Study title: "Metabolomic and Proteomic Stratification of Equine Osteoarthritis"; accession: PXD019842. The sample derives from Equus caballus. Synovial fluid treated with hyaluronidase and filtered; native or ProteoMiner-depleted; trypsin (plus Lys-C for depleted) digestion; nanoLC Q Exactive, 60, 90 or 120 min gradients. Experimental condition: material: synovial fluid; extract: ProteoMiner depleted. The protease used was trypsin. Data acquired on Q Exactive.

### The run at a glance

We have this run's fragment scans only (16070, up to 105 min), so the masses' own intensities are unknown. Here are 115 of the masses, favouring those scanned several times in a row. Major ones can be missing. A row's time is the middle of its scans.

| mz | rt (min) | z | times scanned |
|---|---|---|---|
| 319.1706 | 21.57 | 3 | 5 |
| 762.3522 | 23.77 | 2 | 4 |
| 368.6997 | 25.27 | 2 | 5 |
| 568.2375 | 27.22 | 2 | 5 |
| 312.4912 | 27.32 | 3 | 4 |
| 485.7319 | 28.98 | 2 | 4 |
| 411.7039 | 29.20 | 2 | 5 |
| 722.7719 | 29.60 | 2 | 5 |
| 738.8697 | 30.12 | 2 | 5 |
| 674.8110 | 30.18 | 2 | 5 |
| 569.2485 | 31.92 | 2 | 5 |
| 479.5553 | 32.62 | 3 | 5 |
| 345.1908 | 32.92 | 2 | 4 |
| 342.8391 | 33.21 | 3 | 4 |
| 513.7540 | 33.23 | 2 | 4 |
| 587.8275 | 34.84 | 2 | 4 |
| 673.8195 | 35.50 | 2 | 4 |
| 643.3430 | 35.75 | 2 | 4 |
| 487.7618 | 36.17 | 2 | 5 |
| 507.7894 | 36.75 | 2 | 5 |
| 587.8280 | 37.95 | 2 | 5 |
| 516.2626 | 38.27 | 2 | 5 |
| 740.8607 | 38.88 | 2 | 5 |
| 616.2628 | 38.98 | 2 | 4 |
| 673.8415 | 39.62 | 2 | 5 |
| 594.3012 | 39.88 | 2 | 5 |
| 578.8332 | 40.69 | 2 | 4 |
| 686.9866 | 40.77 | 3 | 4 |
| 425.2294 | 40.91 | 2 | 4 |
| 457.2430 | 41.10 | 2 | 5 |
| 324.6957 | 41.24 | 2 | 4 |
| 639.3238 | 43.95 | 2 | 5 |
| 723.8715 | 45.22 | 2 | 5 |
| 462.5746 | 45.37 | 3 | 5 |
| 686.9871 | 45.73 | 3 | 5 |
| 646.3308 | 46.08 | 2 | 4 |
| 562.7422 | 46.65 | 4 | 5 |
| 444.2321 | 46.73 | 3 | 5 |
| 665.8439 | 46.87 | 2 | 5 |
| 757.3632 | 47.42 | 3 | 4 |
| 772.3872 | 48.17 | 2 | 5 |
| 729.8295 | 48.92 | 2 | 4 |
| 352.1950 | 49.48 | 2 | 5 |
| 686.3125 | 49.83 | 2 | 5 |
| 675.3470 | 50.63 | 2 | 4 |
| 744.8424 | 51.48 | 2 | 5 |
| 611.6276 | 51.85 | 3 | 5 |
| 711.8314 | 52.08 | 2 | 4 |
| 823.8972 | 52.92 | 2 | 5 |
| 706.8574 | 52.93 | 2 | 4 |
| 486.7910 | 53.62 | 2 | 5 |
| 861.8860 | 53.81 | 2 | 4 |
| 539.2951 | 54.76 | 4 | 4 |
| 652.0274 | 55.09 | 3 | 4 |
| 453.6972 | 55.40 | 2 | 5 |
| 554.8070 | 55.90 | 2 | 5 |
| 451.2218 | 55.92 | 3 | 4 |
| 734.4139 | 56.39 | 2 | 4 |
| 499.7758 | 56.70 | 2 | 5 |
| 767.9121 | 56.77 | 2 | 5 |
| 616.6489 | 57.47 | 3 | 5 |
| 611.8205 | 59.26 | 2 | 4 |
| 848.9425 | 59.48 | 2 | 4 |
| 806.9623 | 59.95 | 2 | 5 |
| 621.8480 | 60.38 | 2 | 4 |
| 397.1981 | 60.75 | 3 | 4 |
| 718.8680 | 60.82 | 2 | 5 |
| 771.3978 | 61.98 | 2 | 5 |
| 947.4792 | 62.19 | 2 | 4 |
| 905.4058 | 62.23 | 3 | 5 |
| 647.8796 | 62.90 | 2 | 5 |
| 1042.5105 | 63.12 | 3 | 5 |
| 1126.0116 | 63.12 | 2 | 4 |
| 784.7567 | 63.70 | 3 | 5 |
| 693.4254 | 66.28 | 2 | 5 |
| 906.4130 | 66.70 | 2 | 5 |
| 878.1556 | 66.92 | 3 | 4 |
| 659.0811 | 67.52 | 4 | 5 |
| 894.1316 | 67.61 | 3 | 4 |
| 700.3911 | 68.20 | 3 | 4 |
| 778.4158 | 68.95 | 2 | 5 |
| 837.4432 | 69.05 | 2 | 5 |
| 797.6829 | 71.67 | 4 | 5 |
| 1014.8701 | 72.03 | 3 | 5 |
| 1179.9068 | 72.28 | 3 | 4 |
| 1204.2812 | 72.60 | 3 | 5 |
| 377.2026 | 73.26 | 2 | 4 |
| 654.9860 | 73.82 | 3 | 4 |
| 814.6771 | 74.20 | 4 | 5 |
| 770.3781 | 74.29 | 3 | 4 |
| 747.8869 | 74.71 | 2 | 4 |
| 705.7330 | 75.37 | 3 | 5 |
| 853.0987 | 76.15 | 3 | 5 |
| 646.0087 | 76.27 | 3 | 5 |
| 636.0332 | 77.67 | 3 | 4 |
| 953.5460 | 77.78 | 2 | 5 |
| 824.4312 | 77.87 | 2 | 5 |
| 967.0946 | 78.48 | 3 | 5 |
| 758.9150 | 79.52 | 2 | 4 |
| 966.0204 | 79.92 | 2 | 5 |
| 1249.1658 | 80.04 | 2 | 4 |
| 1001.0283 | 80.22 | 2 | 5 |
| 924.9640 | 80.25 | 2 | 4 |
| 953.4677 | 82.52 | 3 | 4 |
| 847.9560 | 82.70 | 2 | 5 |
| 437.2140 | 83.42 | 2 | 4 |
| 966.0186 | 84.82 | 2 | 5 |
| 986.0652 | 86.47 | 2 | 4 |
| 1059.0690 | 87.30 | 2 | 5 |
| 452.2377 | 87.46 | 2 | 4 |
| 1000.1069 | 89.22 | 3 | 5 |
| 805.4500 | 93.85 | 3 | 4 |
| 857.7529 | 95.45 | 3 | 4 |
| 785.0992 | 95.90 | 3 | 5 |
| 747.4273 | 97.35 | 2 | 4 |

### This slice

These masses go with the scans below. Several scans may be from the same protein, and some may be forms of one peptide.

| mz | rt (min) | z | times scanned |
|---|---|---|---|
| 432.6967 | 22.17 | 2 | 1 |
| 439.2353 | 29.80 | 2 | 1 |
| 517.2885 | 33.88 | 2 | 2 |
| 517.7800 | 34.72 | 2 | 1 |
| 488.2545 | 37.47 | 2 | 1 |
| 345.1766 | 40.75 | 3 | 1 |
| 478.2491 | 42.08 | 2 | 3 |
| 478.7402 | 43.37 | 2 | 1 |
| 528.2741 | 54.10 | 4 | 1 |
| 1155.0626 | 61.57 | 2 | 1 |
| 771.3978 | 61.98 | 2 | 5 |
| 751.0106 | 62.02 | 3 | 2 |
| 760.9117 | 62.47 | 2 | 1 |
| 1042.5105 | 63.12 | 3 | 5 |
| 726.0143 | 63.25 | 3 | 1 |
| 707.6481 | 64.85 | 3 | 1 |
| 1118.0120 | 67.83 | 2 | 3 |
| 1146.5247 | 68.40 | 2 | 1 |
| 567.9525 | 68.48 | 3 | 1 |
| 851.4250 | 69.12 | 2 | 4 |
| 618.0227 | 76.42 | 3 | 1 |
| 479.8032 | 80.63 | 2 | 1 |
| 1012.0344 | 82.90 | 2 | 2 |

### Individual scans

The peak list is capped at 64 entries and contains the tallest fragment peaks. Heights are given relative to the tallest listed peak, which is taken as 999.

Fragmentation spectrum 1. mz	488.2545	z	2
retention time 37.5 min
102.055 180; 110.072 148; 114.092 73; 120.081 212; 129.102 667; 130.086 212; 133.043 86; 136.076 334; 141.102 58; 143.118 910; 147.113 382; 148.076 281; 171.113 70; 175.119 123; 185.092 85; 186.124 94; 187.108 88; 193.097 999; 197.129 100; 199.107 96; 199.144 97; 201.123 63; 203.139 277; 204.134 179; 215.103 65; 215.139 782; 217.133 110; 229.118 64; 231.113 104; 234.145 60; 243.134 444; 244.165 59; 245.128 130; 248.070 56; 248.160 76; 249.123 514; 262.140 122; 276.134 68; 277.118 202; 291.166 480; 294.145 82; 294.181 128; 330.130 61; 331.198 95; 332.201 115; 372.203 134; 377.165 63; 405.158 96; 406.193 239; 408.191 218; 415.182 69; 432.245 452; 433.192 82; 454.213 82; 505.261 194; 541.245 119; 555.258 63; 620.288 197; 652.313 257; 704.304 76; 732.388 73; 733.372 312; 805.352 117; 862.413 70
Proposed sequence: LELN[+0.9840]VDSGK - 99%
From: C4a anaphylatoxin (LOC100059239, A0A9L0R7H5)
Explained peaks:
m/z 215.139: a2
m/z 129.102: y1-H2O
m/z 291.166: y3
m/z 243.134: b2
m/z 147.113: y1
m/z 733.372: y7
m/z 406.193: y4
m/z 130.086: y1-NH3
m/z 620.288: y6
m/z 505.261: y5
m/z 102.055: Imm-E
m/z 204.134: y2
m/z 186.124: y2-H2O
m/z 187.108: y2-NH3
m/z 862.413: y8
m/z 330.130: internal N[+0.9840]VD

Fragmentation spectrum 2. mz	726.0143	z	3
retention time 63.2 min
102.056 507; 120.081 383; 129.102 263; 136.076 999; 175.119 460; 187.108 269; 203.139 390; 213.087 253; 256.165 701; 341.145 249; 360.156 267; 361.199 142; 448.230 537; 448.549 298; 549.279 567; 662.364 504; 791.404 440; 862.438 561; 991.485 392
Proposed sequence: AAIIESPGGEMEEAELTSWR - 90%
From: C4a anaphylatoxin (LOC100059239, A0A9L0R7H5)
Explained peaks:
m/z 256.165: b3
m/z 549.279: y4
m/z 862.438: y7
m/z 448.230: y3
m/z 102.056: Imm-E
m/z 662.364: y5
m/z 175.119: y1
m/z 791.404: y6
m/z 991.485: y8
m/z 341.145: internal PGGE
m/z 361.199: y2

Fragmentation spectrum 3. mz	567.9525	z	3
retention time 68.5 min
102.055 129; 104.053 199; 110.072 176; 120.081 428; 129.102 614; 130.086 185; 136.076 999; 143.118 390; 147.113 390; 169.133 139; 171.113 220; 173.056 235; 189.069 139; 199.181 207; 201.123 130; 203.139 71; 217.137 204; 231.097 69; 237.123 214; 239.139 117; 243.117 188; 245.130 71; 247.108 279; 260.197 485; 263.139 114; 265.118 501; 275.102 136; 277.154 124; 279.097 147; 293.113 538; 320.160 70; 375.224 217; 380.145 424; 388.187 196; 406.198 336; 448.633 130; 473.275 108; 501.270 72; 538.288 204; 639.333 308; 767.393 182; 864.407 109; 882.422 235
Proposed sequence: EYLIMGLDGATYDLK - 99%
From: C4a anaphylatoxin (LOC100059239, A0A9L0R7H5)
Explained peaks:
m/z 136.076: Imm-Y
m/z 129.102: y1-H2O
m/z 293.113: b2
m/z 265.118: a2
m/z 260.197: y2
m/z 380.145: internal TYD
m/z 147.113: y1
m/z 143.118: internal GL-CO
m/z 406.198: b3
m/z 639.333: y5
m/z 173.056: internal DG
m/z 882.422: y8
m/z 171.113: internal GL
m/z 375.224: y3
m/z 217.137: internal IM-CO
m/z 538.288: y4
m/z 104.053: Imm-M
m/z 388.187: b3-H2O
m/z 130.086: y1-NH3
m/z 767.393: y7
m/z 279.097: internal YD
m/z 189.069: internal MG
m/z 275.102: b2-H2O
m/z 102.055: a1
m/z 277.154: internal YL
m/z 864.407: y8-H2O
m/z 501.270: b4-H2O
m/z 245.130: internal IM

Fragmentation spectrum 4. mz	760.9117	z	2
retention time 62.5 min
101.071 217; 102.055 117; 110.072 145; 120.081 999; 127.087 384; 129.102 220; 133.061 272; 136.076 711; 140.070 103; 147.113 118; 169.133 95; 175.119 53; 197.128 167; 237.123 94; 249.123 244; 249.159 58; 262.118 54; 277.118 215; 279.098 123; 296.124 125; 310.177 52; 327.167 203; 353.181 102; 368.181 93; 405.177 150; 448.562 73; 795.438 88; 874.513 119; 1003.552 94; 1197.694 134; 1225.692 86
Proposed sequence: FEQLELRPVLYN - 99%
From: C4a anaphylatoxin (LOC100059239, A0A9L0R7H5)
Explained peaks:
m/z 120.081: Imm-F
m/z 136.076: Imm-Y
m/z 133.061: y1
m/z 249.123: a2
m/z 101.071: Imm-Q
m/z 277.118: b2
m/z 197.128: internal PV
m/z 405.177: b3
m/z 1197.694: a10
m/z 296.124: y2
m/z 279.098: y2-NH3
m/z 874.513: y7
m/z 102.055: Imm-E
m/z 169.133: internal PV-CO
m/z 1003.552: y8
m/z 1225.692: b10

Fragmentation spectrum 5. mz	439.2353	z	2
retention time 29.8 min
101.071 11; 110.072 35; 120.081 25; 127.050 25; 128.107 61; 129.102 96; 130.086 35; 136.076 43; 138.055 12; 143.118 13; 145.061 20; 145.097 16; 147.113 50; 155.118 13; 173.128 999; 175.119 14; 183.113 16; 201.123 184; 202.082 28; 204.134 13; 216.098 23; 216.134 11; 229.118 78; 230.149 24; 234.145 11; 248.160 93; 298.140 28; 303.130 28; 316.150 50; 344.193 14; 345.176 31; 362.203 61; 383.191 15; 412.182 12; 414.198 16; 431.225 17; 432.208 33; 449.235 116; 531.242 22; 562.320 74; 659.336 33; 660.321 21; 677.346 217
Proposed sequence: SLDLSNTK - 99%
From: C4a anaphylatoxin (LOC100059239, A0A9L0R7H5)
Explained peaks:
m/z 173.128: a2
m/z 677.346: y6
m/z 201.123: b2
m/z 449.235: y4
m/z 129.102: y1-H2O
m/z 248.160: y2
m/z 229.118: internal LD
m/z 562.320: y5
m/z 362.203: y3
m/z 316.150: b3
m/z 147.113: y1
m/z 130.086: y1-NH3
m/z 659.336: y6-H2O
m/z 432.208: y4-NH3
m/z 345.176: y3-NH3
m/z 303.130: internal SNT
m/z 202.082: internal SN
m/z 298.140: b3-H2O
m/z 230.149: y2-H2O
m/z 216.098: internal NT
m/z 660.321: y6-NH3
m/z 431.225: y4-H2O
m/z 183.113: b2-H2O
m/z 344.193: y3-H2O

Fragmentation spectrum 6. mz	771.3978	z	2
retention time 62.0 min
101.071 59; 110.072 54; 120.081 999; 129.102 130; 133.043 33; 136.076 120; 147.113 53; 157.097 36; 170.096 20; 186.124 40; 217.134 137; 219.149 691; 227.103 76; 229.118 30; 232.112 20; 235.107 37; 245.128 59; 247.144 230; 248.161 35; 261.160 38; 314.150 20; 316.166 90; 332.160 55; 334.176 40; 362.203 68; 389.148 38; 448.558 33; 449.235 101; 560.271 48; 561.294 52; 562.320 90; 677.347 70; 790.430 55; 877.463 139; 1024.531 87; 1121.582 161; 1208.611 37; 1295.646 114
Against scan 5, the neutral mass is about 664.32 Da heavier. The peaks in common include scan 5's y1, y2, y3, y4, y5 and y6.
Proposed sequence: FVSSPFSLDLSNTK - 99%
From: C4a anaphylatoxin (LOC100059239, A0A9L0R7H5)
Explained peaks:
m/z 120.081: Imm-F
m/z 219.149: a2
m/z 247.144: b2
m/z 1121.582: y10
m/z 877.463: y8
m/z 217.134: internal PF-CO
m/z 129.102: y1-H2O
m/z 1295.646: y12
m/z 449.235: y4
m/z 562.320: y5
m/z 316.166: b3-H2O
m/z 1024.531: y9
m/z 677.347: y6
m/z 362.203: y3
m/z 245.128: internal PF
m/z 790.430: y7
m/z 332.160: internal SPF
m/z 147.113: y1
m/z 561.294: y10 2+
m/z 560.271: internal PFSLD
m/z 334.176: b3
m/z 1208.611: y11
m/z 235.107: internal FS
m/z 248.161: y2
m/z 229.118: internal LD
m/z 314.150: internal SPF-H2O

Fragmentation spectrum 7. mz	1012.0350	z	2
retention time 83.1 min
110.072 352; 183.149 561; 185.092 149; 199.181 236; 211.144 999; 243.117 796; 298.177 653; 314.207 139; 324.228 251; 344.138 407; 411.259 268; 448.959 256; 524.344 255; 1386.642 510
Proposed sequence: LLSPLLPDSLTTWEIHGM - 90%
From: C4a anaphylatoxin (LOC100059239, A0A9L0R7H5)
Explained peaks:
m/z 298.177: internal LSP
m/z 1386.642: y12
m/z 344.138: y3
m/z 110.072: Imm-H
m/z 411.259: b4
m/z 524.344: b5
m/z 324.228: internal PLL
m/z 199.181: a2
m/z 314.207: b3

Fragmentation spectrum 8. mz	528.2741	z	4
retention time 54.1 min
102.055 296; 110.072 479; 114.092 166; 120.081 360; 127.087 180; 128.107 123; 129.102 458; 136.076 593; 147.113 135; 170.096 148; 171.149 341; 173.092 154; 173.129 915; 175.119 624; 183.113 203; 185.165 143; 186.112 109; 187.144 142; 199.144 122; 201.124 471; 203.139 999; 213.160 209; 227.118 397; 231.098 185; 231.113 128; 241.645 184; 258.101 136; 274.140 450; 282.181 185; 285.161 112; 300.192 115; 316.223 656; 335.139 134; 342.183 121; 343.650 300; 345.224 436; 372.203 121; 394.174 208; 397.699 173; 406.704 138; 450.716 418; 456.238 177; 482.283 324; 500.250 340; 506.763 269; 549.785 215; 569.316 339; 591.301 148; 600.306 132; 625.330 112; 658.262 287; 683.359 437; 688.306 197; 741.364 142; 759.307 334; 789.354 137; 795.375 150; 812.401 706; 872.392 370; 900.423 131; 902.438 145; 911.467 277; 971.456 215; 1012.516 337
Proposed sequence: M[+15.9949]RPS[-18.0106]TDTLVVTVENSHGLR - 55% or M[+15.9949]RPSTD[-18.0106]TLVVTVENSHGLR - 15% or M[+15.9949]RPST[-18.0106]DTLVVTVENSHGLR - 10% or MRP[+15.9949]S[-18.0106]TDTLVVTVENSHGLR - 5%
Same sequence; the site is what is uncertain.
From: C4a anaphylatoxin (LOC100059239, A0A9L0R7H5)
Explained peaks (best match):
m/z 173.129: internal VT-CO
m/z 812.401: y7
m/z 175.119: y1
m/z 110.072: Imm-H
m/z 201.124: internal VT
m/z 683.359: y6
m/z 345.224: y3
m/z 450.716: b8 2+
m/z 171.149: internal VV-CO
m/z 500.250: b9 2+
m/z 569.316: y5
m/z 1012.516: y9
m/z 482.283: y4
m/z 343.650: b6 2+
m/z 102.055: Imm-E
m/z 911.467: y8
m/z 506.763: y9 2+
m/z 549.785: b10 2+
m/z 213.160: internal LV
m/z 394.174: b7 2+
m/z 183.113: internal VT-H2O
m/z 282.181: internal VVT-H2O
m/z 241.645: y4 2+
m/z 456.238: y8 2+
m/z 397.699: y7-H2O 2+
m/z 795.375: y7-NH3
m/z 591.301: b11-H2O 2+
m/z 185.165: internal LV-CO
m/z 406.704: y7 2+
m/z 335.139: b6-NH3 2+
m/z 600.306: b11 2+
m/z 900.423: b8
m/z 199.144: internal VV
m/z 342.183: y6 2+
m/z 300.192: internal VVT
m/z 285.161: y5 2+

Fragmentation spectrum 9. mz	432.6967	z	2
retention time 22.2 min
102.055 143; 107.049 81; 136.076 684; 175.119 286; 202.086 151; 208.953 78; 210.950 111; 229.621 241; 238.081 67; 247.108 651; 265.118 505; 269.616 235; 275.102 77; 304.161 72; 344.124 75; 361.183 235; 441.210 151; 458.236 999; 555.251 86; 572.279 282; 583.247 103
Proposed sequence: EYNPGER - 99%
From: C4a anaphylatoxin (LOC100059239, A0A9L0R7H5)
Explained peaks:
m/z 458.236: y4
m/z 136.076: Imm-Y
m/z 265.118: a2
m/z 175.119: y1
m/z 572.279: y5
m/z 229.621: y4 2+
m/z 361.183: y3
m/z 441.210: y4-NH3
m/z 102.055: a1
m/z 555.251: y5-NH3
m/z 275.102: b2-H2O
m/z 304.161: y2

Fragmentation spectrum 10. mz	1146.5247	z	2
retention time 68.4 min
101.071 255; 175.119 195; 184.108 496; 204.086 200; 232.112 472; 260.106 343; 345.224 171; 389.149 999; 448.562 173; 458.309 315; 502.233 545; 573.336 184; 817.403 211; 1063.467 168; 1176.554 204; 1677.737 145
Proposed sequence: [+57.0215]-AMELLQEEDLMDEDDIAVR - 75%
From: C4a anaphylatoxin (LOC100059239, A0A9L0R7H5), if the peptide is right
Explained peaks:
m/z 389.149: b3
m/z 502.233: b4
m/z 232.112: a2
m/z 260.106: b2
m/z 458.309: y4
m/z 101.071: a1
m/z 817.403: y7
m/z 1176.554: y10
m/z 175.119: y1
m/z 573.336: y5
m/z 345.224: y3
m/z 1063.467: y9
m/z 1677.737: y14

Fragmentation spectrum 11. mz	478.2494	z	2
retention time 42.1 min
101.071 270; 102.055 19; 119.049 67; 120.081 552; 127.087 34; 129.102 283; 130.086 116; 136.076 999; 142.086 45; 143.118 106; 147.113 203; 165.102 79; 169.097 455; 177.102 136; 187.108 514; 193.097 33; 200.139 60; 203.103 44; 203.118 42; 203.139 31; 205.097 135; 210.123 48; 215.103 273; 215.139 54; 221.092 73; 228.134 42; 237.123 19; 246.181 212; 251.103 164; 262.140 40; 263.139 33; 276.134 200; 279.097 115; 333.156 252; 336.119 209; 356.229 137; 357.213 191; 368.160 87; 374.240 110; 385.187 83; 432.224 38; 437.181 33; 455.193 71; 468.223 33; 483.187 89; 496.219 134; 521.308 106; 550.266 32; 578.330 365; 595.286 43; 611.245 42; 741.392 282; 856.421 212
Proposed sequence: VDYGFQVK - 99%
From: C4a anaphylatoxin (LOC100059239, A0A9L0R7H5)
Explained peaks:
m/z 136.076: Imm-Y
m/z 120.081: Imm-F
m/z 187.108: a2
m/z 578.330: y5
m/z 129.102: y1-H2O
m/z 741.392: y6
m/z 215.103: b2
m/z 101.071: Imm-Q
m/z 333.156: internal GFQ
m/z 246.181: y2
m/z 856.421: y7
m/z 336.119: internal DYG
m/z 147.113: y1
m/z 276.134: internal FQ
m/z 357.213: y3-NH3
m/z 251.103: internal DY-CO
m/z 356.229: y3-H2O
m/z 177.102: internal GF-CO
m/z 205.097: internal GF
m/z 496.219: internal YGFQ
m/z 130.086: y1-NH3
m/z 279.097: internal DY
m/z 374.240: y3
m/z 521.308: y4
m/z 483.187: internal DYGF
m/z 368.160: internal YGF
m/z 221.092: internal YG
m/z 200.139: internal QV-CO
m/z 228.134: internal QV
m/z 432.224: internal GFQV
m/z 193.097: internal YG-CO

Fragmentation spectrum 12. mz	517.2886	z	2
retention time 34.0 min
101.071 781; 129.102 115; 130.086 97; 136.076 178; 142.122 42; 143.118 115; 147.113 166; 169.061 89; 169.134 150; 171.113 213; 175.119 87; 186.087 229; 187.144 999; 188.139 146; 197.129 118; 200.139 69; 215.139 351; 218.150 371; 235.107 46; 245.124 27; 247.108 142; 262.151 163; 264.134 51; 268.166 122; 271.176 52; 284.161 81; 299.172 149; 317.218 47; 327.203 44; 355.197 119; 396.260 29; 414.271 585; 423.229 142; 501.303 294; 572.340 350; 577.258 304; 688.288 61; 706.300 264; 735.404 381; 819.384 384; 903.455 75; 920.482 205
Proposed sequence: LGQYASPVAK - 99%
From: C4a anaphylatoxin (LOC100059239, A0A9L0R7H5)
Explained peaks:
m/z 101.071: Imm-Q
m/z 414.271: y4
m/z 735.404: y7
m/z 218.150: y2
m/z 572.340: y6
m/z 501.303: y5
m/z 186.087: internal GQ
m/z 171.113: b2
m/z 920.482: y9
m/z 136.076: Imm-Y
m/z 147.113: y1
m/z 169.134: internal PV-CO
m/z 299.172: b3
m/z 423.229: y8-H2O 2+
m/z 268.166: internal PVA
m/z 355.197: internal ASPV
m/z 197.129: internal PV
m/z 129.102: y1-H2O
m/z 143.118: a2
m/z 130.086: y1-NH3
m/z 284.161: internal SPV
m/z 903.455: y9-NH3
m/z 200.139: y2-H2O
m/z 271.176: a3
m/z 317.218: y3
m/z 235.107: internal YA
m/z 396.260: y4-H2O

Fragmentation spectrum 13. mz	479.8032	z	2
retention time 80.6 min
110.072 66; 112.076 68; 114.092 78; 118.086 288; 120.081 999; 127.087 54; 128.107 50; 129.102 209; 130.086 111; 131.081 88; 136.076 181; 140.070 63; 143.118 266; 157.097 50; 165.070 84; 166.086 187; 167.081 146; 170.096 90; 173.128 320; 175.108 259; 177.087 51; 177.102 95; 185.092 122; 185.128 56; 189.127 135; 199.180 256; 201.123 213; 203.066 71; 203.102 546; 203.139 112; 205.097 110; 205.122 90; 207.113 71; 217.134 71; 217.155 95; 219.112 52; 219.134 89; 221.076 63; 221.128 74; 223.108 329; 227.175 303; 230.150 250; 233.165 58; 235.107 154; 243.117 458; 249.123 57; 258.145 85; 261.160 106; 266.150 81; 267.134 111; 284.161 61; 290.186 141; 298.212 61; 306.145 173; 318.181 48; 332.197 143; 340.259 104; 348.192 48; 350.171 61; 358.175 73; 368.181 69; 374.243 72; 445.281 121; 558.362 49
Proposed sequence: LLLFAPSVV - 65%
From: C4a anaphylatoxin (LOC100059239, A0A9L0R7H5), if the peptide is right
Explained peaks:
m/z 120.081: Imm-F
m/z 227.175: b2
m/z 118.086: y1
m/z 199.180: a2
m/z 332.197: internal LFA
m/z 445.281: internal LLFA
m/z 340.259: b3
m/z 217.155: y2
m/z 266.150: internal PSV-H2O
m/z 374.243: internal LLF
m/z 284.161: internal PSV
m/z 558.362: b5

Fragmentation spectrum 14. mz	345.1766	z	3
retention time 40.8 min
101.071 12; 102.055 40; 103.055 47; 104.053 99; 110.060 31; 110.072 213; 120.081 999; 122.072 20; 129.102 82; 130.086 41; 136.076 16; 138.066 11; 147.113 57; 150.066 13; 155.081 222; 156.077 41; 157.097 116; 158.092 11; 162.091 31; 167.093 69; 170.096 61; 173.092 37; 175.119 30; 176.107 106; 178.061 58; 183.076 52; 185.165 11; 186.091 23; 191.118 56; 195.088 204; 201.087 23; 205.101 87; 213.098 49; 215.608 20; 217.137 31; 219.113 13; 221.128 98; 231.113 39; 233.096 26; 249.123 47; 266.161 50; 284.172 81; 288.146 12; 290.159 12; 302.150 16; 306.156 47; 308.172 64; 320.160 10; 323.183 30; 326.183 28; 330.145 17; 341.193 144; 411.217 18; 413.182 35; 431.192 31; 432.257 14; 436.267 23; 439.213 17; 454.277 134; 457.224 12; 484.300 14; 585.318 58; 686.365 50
Proposed sequence: EAFTMIGHK - 99%
From: Complement factor H (CFH, F7E3H8)
Explained peaks:
m/z 120.081: Imm-F
m/z 110.072: Imm-H
m/z 195.088: internal GH
m/z 341.193: y3
m/z 454.277: y4
m/z 104.053: Imm-M
m/z 221.128: internal FT-CO
m/z 205.101: internal TM-CO
m/z 129.102: y1-H2O
m/z 284.172: y2
m/z 167.093: internal GH-CO
m/z 308.172: internal IGH
m/z 585.318: y5
m/z 147.113: y1
m/z 191.118: internal AF-CO
m/z 183.076: b2-H2O
m/z 686.365: y6
m/z 266.161: y2-H2O
m/z 249.123: internal FT
m/z 130.086: y1-NH3
m/z 102.055: a1
m/z 231.113: internal FT-H2O
m/z 173.092: a2
m/z 431.192: b4-H2O
m/z 323.183: y3-H2O
m/z 233.096: internal TM
m/z 436.267: y4-H2O
m/z 201.087: b2
m/z 330.145: b3-H2O
m/z 439.213: internal MIGH
m/z 219.113: internal AF
m/z 320.160: a3

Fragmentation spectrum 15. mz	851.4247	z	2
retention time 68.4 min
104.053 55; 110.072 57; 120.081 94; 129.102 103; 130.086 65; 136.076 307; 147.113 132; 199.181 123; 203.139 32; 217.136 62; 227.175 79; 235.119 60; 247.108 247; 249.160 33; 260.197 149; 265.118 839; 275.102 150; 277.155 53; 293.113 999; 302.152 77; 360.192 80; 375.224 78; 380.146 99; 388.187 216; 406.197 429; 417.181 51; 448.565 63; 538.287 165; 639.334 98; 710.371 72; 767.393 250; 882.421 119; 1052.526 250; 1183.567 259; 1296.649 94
Same neutral mass as scan 3, at another charge and at about the same time. Shared peaks include that scan's b3, y1, y2, y3, y4, y5, y7 and y8.
Proposed sequence: EYLIMGLDGATYDLK - 99%
From: C4a anaphylatoxin (LOC100059239, A0A9L0R7H5)
Explained peaks:
m/z 293.113: b2
m/z 265.118: a2
m/z 406.197: b3
m/z 136.076: Imm-Y
m/z 1183.567: y11
m/z 1052.526: y10
m/z 767.393: y7
m/z 388.187: b3-H2O
m/z 538.287: y4
m/z 275.102: b2-H2O
m/z 260.197: y2
m/z 147.113: y1
m/z 199.181: internal LI-CO
m/z 882.421: y8
m/z 129.102: y1-H2O
m/z 380.146: internal TYD
m/z 639.334: y5
m/z 1296.649: y12
m/z 227.175: internal LI
m/z 375.224: y3
m/z 302.152: internal IMG
m/z 710.371: y6
m/z 130.086: y1-NH3
m/z 104.053: Imm-M
m/z 277.155: internal YL
m/z 417.181: internal MGLD
m/z 249.160: internal YL-CO

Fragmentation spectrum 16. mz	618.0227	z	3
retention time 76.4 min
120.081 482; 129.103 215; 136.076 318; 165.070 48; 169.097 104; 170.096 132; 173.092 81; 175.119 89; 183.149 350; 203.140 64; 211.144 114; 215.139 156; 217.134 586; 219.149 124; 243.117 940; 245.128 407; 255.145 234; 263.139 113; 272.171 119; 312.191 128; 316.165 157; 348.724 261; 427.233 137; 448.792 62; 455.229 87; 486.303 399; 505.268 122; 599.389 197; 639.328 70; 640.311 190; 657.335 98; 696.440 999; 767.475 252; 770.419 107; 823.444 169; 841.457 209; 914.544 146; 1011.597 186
Proposed sequence: QPFVQGLAPFAPITLPR - 99%
From: Angiotensinogen (AGT, F6W4R2)
Explained peaks:
m/z 696.440: y6
m/z 217.134: internal PF-CO
m/z 120.081: Imm-F
m/z 245.128: internal PF
m/z 486.303: y4
m/z 183.149: internal PI-CO
m/z 348.724: y6 2+
m/z 767.475: y7
m/z 255.145: y2-NH3
m/z 841.457: b8
m/z 599.389: y5
m/z 640.311: b6-NH3
m/z 1011.597: y9
m/z 823.444: b8-H2O
m/z 316.165: internal APF
m/z 215.139: internal IT
m/z 914.544: y8
m/z 312.191: internal PIT
m/z 272.171: y2
m/z 211.144: internal PI
m/z 770.419: b7
m/z 169.097: internal AP
m/z 657.335: b6
m/z 175.119: y1
m/z 455.229: b4-NH3
m/z 639.328: b6-H2O

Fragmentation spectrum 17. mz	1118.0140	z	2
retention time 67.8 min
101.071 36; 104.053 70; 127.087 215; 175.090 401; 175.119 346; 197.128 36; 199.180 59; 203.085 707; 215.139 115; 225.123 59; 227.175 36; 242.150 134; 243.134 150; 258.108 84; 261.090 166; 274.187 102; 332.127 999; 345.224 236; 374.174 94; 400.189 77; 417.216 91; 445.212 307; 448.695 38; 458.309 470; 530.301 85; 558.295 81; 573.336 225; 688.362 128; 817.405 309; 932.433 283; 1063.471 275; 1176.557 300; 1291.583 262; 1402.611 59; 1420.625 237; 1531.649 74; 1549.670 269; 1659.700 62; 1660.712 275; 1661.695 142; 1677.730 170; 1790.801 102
Proposed sequence: AMELLQEEDLMDEDDIAVR - 99%
From: C4a anaphylatoxin (LOC100059239, A0A9L0R7H5)
Explained peaks:
m/z 332.127: b3
m/z 203.085: b2
m/z 458.309: y4
m/z 175.090: a2
m/z 175.119: y1
m/z 817.405: y7
m/z 445.212: b4
m/z 1176.557: y10
m/z 932.433: y8
m/z 1063.471: y9
m/z 1660.712: y14-NH3
m/z 1549.670: y13
m/z 1291.583: y11
m/z 1420.625: y12
m/z 345.224: y3
m/z 573.336: y5
m/z 1677.730: y14
m/z 261.090: internal ME
m/z 243.134: internal EL
m/z 242.150: internal LQ
m/z 688.362: y6
m/z 215.139: internal EL-CO
m/z 274.187: y2
m/z 1790.801: y15
m/z 374.174: internal MEL
m/z 417.216: a4
m/z 530.301: a5
m/z 258.108: internal QE
m/z 558.295: b5
m/z 1531.649: y13-H2O
m/z 104.053: Imm-M
m/z 225.123: internal EL-H2O
m/z 1402.611: y12-H2O
m/z 199.180: internal LL-CO
m/z 227.175: internal LL
m/z 101.071: Imm-Q

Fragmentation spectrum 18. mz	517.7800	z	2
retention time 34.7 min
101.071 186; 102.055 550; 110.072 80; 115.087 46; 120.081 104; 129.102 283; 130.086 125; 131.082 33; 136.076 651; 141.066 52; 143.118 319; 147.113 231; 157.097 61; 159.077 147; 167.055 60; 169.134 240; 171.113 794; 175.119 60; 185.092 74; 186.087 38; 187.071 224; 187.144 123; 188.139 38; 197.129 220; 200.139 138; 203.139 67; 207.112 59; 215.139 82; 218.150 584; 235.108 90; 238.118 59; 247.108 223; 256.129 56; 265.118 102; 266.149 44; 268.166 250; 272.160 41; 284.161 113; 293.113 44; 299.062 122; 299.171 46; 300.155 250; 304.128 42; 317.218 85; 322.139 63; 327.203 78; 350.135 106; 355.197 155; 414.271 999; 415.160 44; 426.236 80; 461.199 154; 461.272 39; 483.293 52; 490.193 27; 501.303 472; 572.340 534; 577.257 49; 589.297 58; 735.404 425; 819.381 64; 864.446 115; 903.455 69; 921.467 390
Relative to scan 12, this peptide measures about 0.98 Da heavier. Shared peaks include scan 12's b2, y1, y2, y3, y4, y5, y6 and y7. Shifted by that mass: that scan's b3 to 300.155, y9 to 921.467.
Proposed sequence: LGQ[+0.9840]YASPVAK - 99%
From: C4a anaphylatoxin (LOC100059239, A0A9L0R7H5)
Explained peaks:
m/z 414.271: y4
m/z 171.113: b2
m/z 136.076: Imm-Y
m/z 218.150: y2
m/z 572.340: y6
m/z 501.303: y5
m/z 735.404: y7
m/z 921.467: y9
m/z 143.118: a2
m/z 129.102: y1-H2O
m/z 268.166: internal PVA
m/z 300.155: b3
m/z 169.134: internal PV-CO
m/z 147.113: y1
m/z 187.071: internal GQ[+0.9840]
m/z 197.129: internal PV
m/z 355.197: internal ASPV
m/z 159.077: internal AS
m/z 200.139: y2-H2O
m/z 130.086: y1-NH3
m/z 864.446: y8
m/z 284.161: internal SPV
m/z 350.135: internal GQ[+0.9840]Y
m/z 265.118: internal Q[+0.9840]Y-CO
m/z 235.108: internal YA
m/z 317.218: y3
m/z 185.092: internal SP
m/z 903.455: y9-H2O
m/z 322.139: internal YAS
m/z 157.097: internal SP-CO
m/z 238.118: internal ASP-H2O
m/z 207.112: internal YA-CO
m/z 256.129: internal ASP
m/z 483.293: y5-H2O
m/z 141.066: internal AS-H2O
m/z 293.113: internal Q[+0.9840]Y
m/z 266.149: internal SPV-H2O
m/z 304.128: internal YAS-H2O
m/z 272.160: a3
m/z 131.082: internal AS-CO

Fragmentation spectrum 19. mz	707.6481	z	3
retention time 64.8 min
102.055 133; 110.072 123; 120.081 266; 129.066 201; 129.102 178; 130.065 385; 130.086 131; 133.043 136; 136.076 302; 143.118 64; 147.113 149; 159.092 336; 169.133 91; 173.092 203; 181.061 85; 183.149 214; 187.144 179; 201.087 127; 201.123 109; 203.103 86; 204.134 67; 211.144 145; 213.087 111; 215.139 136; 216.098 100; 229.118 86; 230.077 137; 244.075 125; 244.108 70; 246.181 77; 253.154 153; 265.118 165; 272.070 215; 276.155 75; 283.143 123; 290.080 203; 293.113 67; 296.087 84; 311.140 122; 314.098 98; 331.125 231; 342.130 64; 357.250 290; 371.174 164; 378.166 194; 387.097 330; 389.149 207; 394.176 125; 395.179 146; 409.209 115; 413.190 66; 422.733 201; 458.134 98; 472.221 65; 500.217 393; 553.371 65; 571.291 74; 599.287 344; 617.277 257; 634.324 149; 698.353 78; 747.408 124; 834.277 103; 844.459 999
Proposed sequence: EC[+57.0215]DADGWTNDIPLC[+57.0215]EVVK - 90%
From: Complement factor H (CFH, F7E3H8)
Explained peaks:
m/z 844.459: y7
m/z 500.217: internal PLC[+57.0215]E
m/z 599.287: internal PLC[+57.0215]EV
m/z 159.092: Imm-W
m/z 387.097: b3-H2O
m/z 331.125: internal TND
m/z 272.070: b2-H2O
m/z 389.149: internal C[+57.0215]EV
m/z 290.080: b2
m/z 422.733: y7 2+
m/z 129.102: y1-H2O
m/z 371.174: internal PLC[+57.0215]
m/z 147.113: y1
m/z 634.324: y5
m/z 133.043: Imm-C(cam)
m/z 102.055: a1
m/z 130.086: y1-NH3
m/z 747.408: y6
m/z 834.277: b7
m/z 458.134: b4-H2O
m/z 698.353: internal PLC[+57.0215]EVV
m/z 246.181: y2

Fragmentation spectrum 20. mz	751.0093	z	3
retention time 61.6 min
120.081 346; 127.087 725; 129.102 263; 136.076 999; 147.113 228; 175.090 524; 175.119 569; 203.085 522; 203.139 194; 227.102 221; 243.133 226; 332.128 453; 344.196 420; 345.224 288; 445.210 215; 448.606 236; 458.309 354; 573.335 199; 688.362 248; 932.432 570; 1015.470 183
Compared with scan 17, the neutral mass is about 15.99 Da heavier. Recurring here: that scan's b3, b4, y1, y3, y4, y5, y6 and y8.
Proposed sequence: AMELLQEEDLM[+15.9949]DEDDIAVR - 99%
From: C4a anaphylatoxin (LOC100059239, A0A9L0R7H5)
Explained peaks:
m/z 932.432: y8
m/z 175.119: y1
m/z 175.090: a2
m/z 203.085: b2
m/z 332.128: b3
m/z 458.309: y4
m/z 345.224: y3
m/z 688.362: y6
m/z 243.133: internal EL
m/z 445.210: b4
m/z 573.335: y5
m/z 1015.470: y9-CH4SO

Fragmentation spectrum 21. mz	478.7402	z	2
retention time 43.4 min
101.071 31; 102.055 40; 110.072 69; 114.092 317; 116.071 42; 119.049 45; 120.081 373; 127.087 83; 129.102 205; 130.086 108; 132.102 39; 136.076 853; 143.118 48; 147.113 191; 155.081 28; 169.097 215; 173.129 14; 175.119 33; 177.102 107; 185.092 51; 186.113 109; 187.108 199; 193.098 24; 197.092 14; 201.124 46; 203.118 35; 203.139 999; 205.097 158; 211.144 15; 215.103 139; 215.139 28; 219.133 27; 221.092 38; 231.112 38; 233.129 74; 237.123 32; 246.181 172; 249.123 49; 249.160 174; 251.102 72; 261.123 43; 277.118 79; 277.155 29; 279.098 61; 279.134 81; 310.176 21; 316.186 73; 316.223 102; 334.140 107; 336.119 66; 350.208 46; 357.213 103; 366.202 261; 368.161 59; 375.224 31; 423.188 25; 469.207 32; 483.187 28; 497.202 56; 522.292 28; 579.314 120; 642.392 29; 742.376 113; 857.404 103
Compared with scan 11, this peptide measures about 0.98 Da heavier. Recurring here: that scan's b2, y1 and y2. Moved by the same mass: that scan's y3 to 375.224, y4 to 522.292, y5 to 579.314, y6 to 742.376, y7 to 857.404.
Proposed sequence: VDYGFQ[+0.9840]VK - 99%
From: C4a anaphylatoxin (LOC100059239, A0A9L0R7H5)
Explained peaks:
m/z 136.076: Imm-Y
m/z 120.081: Imm-F
m/z 129.102: y1-H2O
m/z 187.108: a2
m/z 147.113: y1
m/z 246.181: y2
m/z 215.103: b2
m/z 579.314: y5
m/z 742.376: y6
m/z 130.086: y1-NH3
m/z 334.140: internal GFQ[+0.9840]
m/z 357.213: y3-H2O
m/z 857.404: y7
m/z 336.119: internal DYG
m/z 368.161: internal YGF
m/z 497.202: internal YGFQ[+0.9840]
m/z 375.224: y3
m/z 522.292: y4
m/z 483.187: internal DYGF
m/z 197.092: b2-H2O

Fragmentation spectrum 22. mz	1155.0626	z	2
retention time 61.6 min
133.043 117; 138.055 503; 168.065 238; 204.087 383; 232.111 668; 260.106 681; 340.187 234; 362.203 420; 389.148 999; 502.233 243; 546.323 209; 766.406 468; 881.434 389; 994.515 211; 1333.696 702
Proposed sequence: C[+57.0215]VEISC[+57.0215]QVPEILN[+0.9840]GYAISQK - 90%
From: Complement factor H (CFH, F7E3H8)
Explained peaks:
m/z 389.148: b3
m/z 1333.696: y12
m/z 260.106: b2
m/z 232.111: a2
m/z 766.406: y7
m/z 362.203: y3
m/z 881.434: y8
m/z 502.233: b4
m/z 340.187: internal PEI
m/z 994.515: y9
m/z 546.323: y5
m/z 133.043: a1

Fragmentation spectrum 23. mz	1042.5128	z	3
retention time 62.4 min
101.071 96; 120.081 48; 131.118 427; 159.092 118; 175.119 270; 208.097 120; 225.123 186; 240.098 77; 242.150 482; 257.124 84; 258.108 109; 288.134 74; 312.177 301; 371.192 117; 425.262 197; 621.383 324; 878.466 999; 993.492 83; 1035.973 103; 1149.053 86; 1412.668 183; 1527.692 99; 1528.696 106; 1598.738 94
Proposed sequence: LQETATWLLSQQQADGSFQDPC[+57.0215]PVIHR - 90%
From: C4a anaphylatoxin (LOC100059239, A0A9L0R7H5)
Explained peaks:
m/z 878.466: y7
m/z 242.150: b2
m/z 621.383: y5
m/z 312.177: y2
m/z 175.119: y1
m/z 425.262: y3
m/z 225.123: b2-NH3
m/z 1412.668: y12
m/z 159.092: Imm-W
m/z 371.192: b3
m/z 258.108: internal QE
m/z 1528.696: y13 M+1
m/z 1527.692: y13
m/z 101.071: Imm-Q
m/z 1598.738: y14
m/z 257.124: internal QQ
m/z 993.492: y8
m/z 240.098: internal QE-H2O
m/z 288.134: internal TW
m/z 120.081: Imm-F

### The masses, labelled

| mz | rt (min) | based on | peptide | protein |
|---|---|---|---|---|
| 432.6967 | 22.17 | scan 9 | EYNPGER | C4a anaphylatoxin (A0A9L0R7H5) |
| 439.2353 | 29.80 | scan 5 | SLDLSNTK | C4a anaphylatoxin (A0A9L0R7H5) |
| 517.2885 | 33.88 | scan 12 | LGQYASPVAK | C4a anaphylatoxin (A0A9L0R7H5) |
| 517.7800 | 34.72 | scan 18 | LGQ[+0.9840]YASPVAK | C4a anaphylatoxin (A0A9L0R7H5) |
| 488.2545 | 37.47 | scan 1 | LELN[+0.9840]VDSGK | C4a anaphylatoxin (A0A9L0R7H5) |
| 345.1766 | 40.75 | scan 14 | EAFTMIGHK | CFH |
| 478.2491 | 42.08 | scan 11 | VDYGFQVK | C4a anaphylatoxin (A0A9L0R7H5) |
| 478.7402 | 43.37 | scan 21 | VDYGFQ[+0.9840]VK | C4a anaphylatoxin (A0A9L0R7H5) |
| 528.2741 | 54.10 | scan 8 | M[+15.9949]RPS[-18.0106]TDTLVVTVENSHGLR (site uncertain) | C4a anaphylatoxin (A0A9L0R7H5) |
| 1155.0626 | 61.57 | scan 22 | C[+57.0215]VEISC[+57.0215]QVPEILN[+0.9840]GYAISQK | CFH |
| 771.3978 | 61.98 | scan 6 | FVSSPFSLDLSNTK | C4a anaphylatoxin (A0A9L0R7H5) |
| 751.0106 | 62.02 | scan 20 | AMELLQEEDLM[+15.9949]DEDDIAVR | C4a anaphylatoxin (A0A9L0R7H5) |
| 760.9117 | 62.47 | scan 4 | FEQLELRPVLYN | C4a anaphylatoxin (A0A9L0R7H5) |
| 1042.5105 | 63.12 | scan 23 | LQETATWLLSQQQADGSFQDPC[+57.0215]PVIHR | C4a anaphylatoxin (A0A9L0R7H5) |
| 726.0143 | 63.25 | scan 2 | AAIIESPGGEMEEAELTSWR | C4a anaphylatoxin (A0A9L0R7H5) |
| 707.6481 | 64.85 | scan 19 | EC[+57.0215]DADGWTNDIPLC[+57.0215]EVVK | CFH |
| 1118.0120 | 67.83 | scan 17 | AMELLQEEDLMDEDDIAVR | C4a anaphylatoxin (A0A9L0R7H5) |
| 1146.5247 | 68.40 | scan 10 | [+57.0215]-AMELLQEEDLMDEDDIAVR (uncertain) | C4a anaphylatoxin (A0A9L0R7H5), if the peptide is right |
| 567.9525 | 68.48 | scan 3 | EYLIMGLDGATYDLK | C4a anaphylatoxin (A0A9L0R7H5) |
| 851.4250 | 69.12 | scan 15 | EYLIMGLDGATYDLK | C4a anaphylatoxin (A0A9L0R7H5) |
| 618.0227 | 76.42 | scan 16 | QPFVQGLAPFAPITLPR | AGT |
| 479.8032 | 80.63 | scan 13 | LLLFAPSVV (uncertain) | C4a anaphylatoxin (A0A9L0R7H5), if the peptide is right |
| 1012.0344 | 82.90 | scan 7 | LLSPLLPDSLTTWEIHGM | C4a anaphylatoxin (A0A9L0R7H5) |

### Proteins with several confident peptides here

- Scans 1, 2, 3, 4, 5, 6, 7, 8, 9, 11, 12, 15, 17, 18, 20, 21 and 23: 13 peptides of C4a anaphylatoxin (LOC100059239, A0A9L0R7H5). These scans cover residues 167-185, 342-375, 571-586, 691-700, 757-775, 794-811, 846-857, 1100-1126, 1623-1630 and 1682-1696 of its 1744 residues. Scans 10 and 13 may belong here too.
- Scans 14, 19 and 22: 3 peptides of Complement factor H (CFH, F7E3H8). These scans cover residues 136-153, 213-232 and 729-737 of its 1192 residues.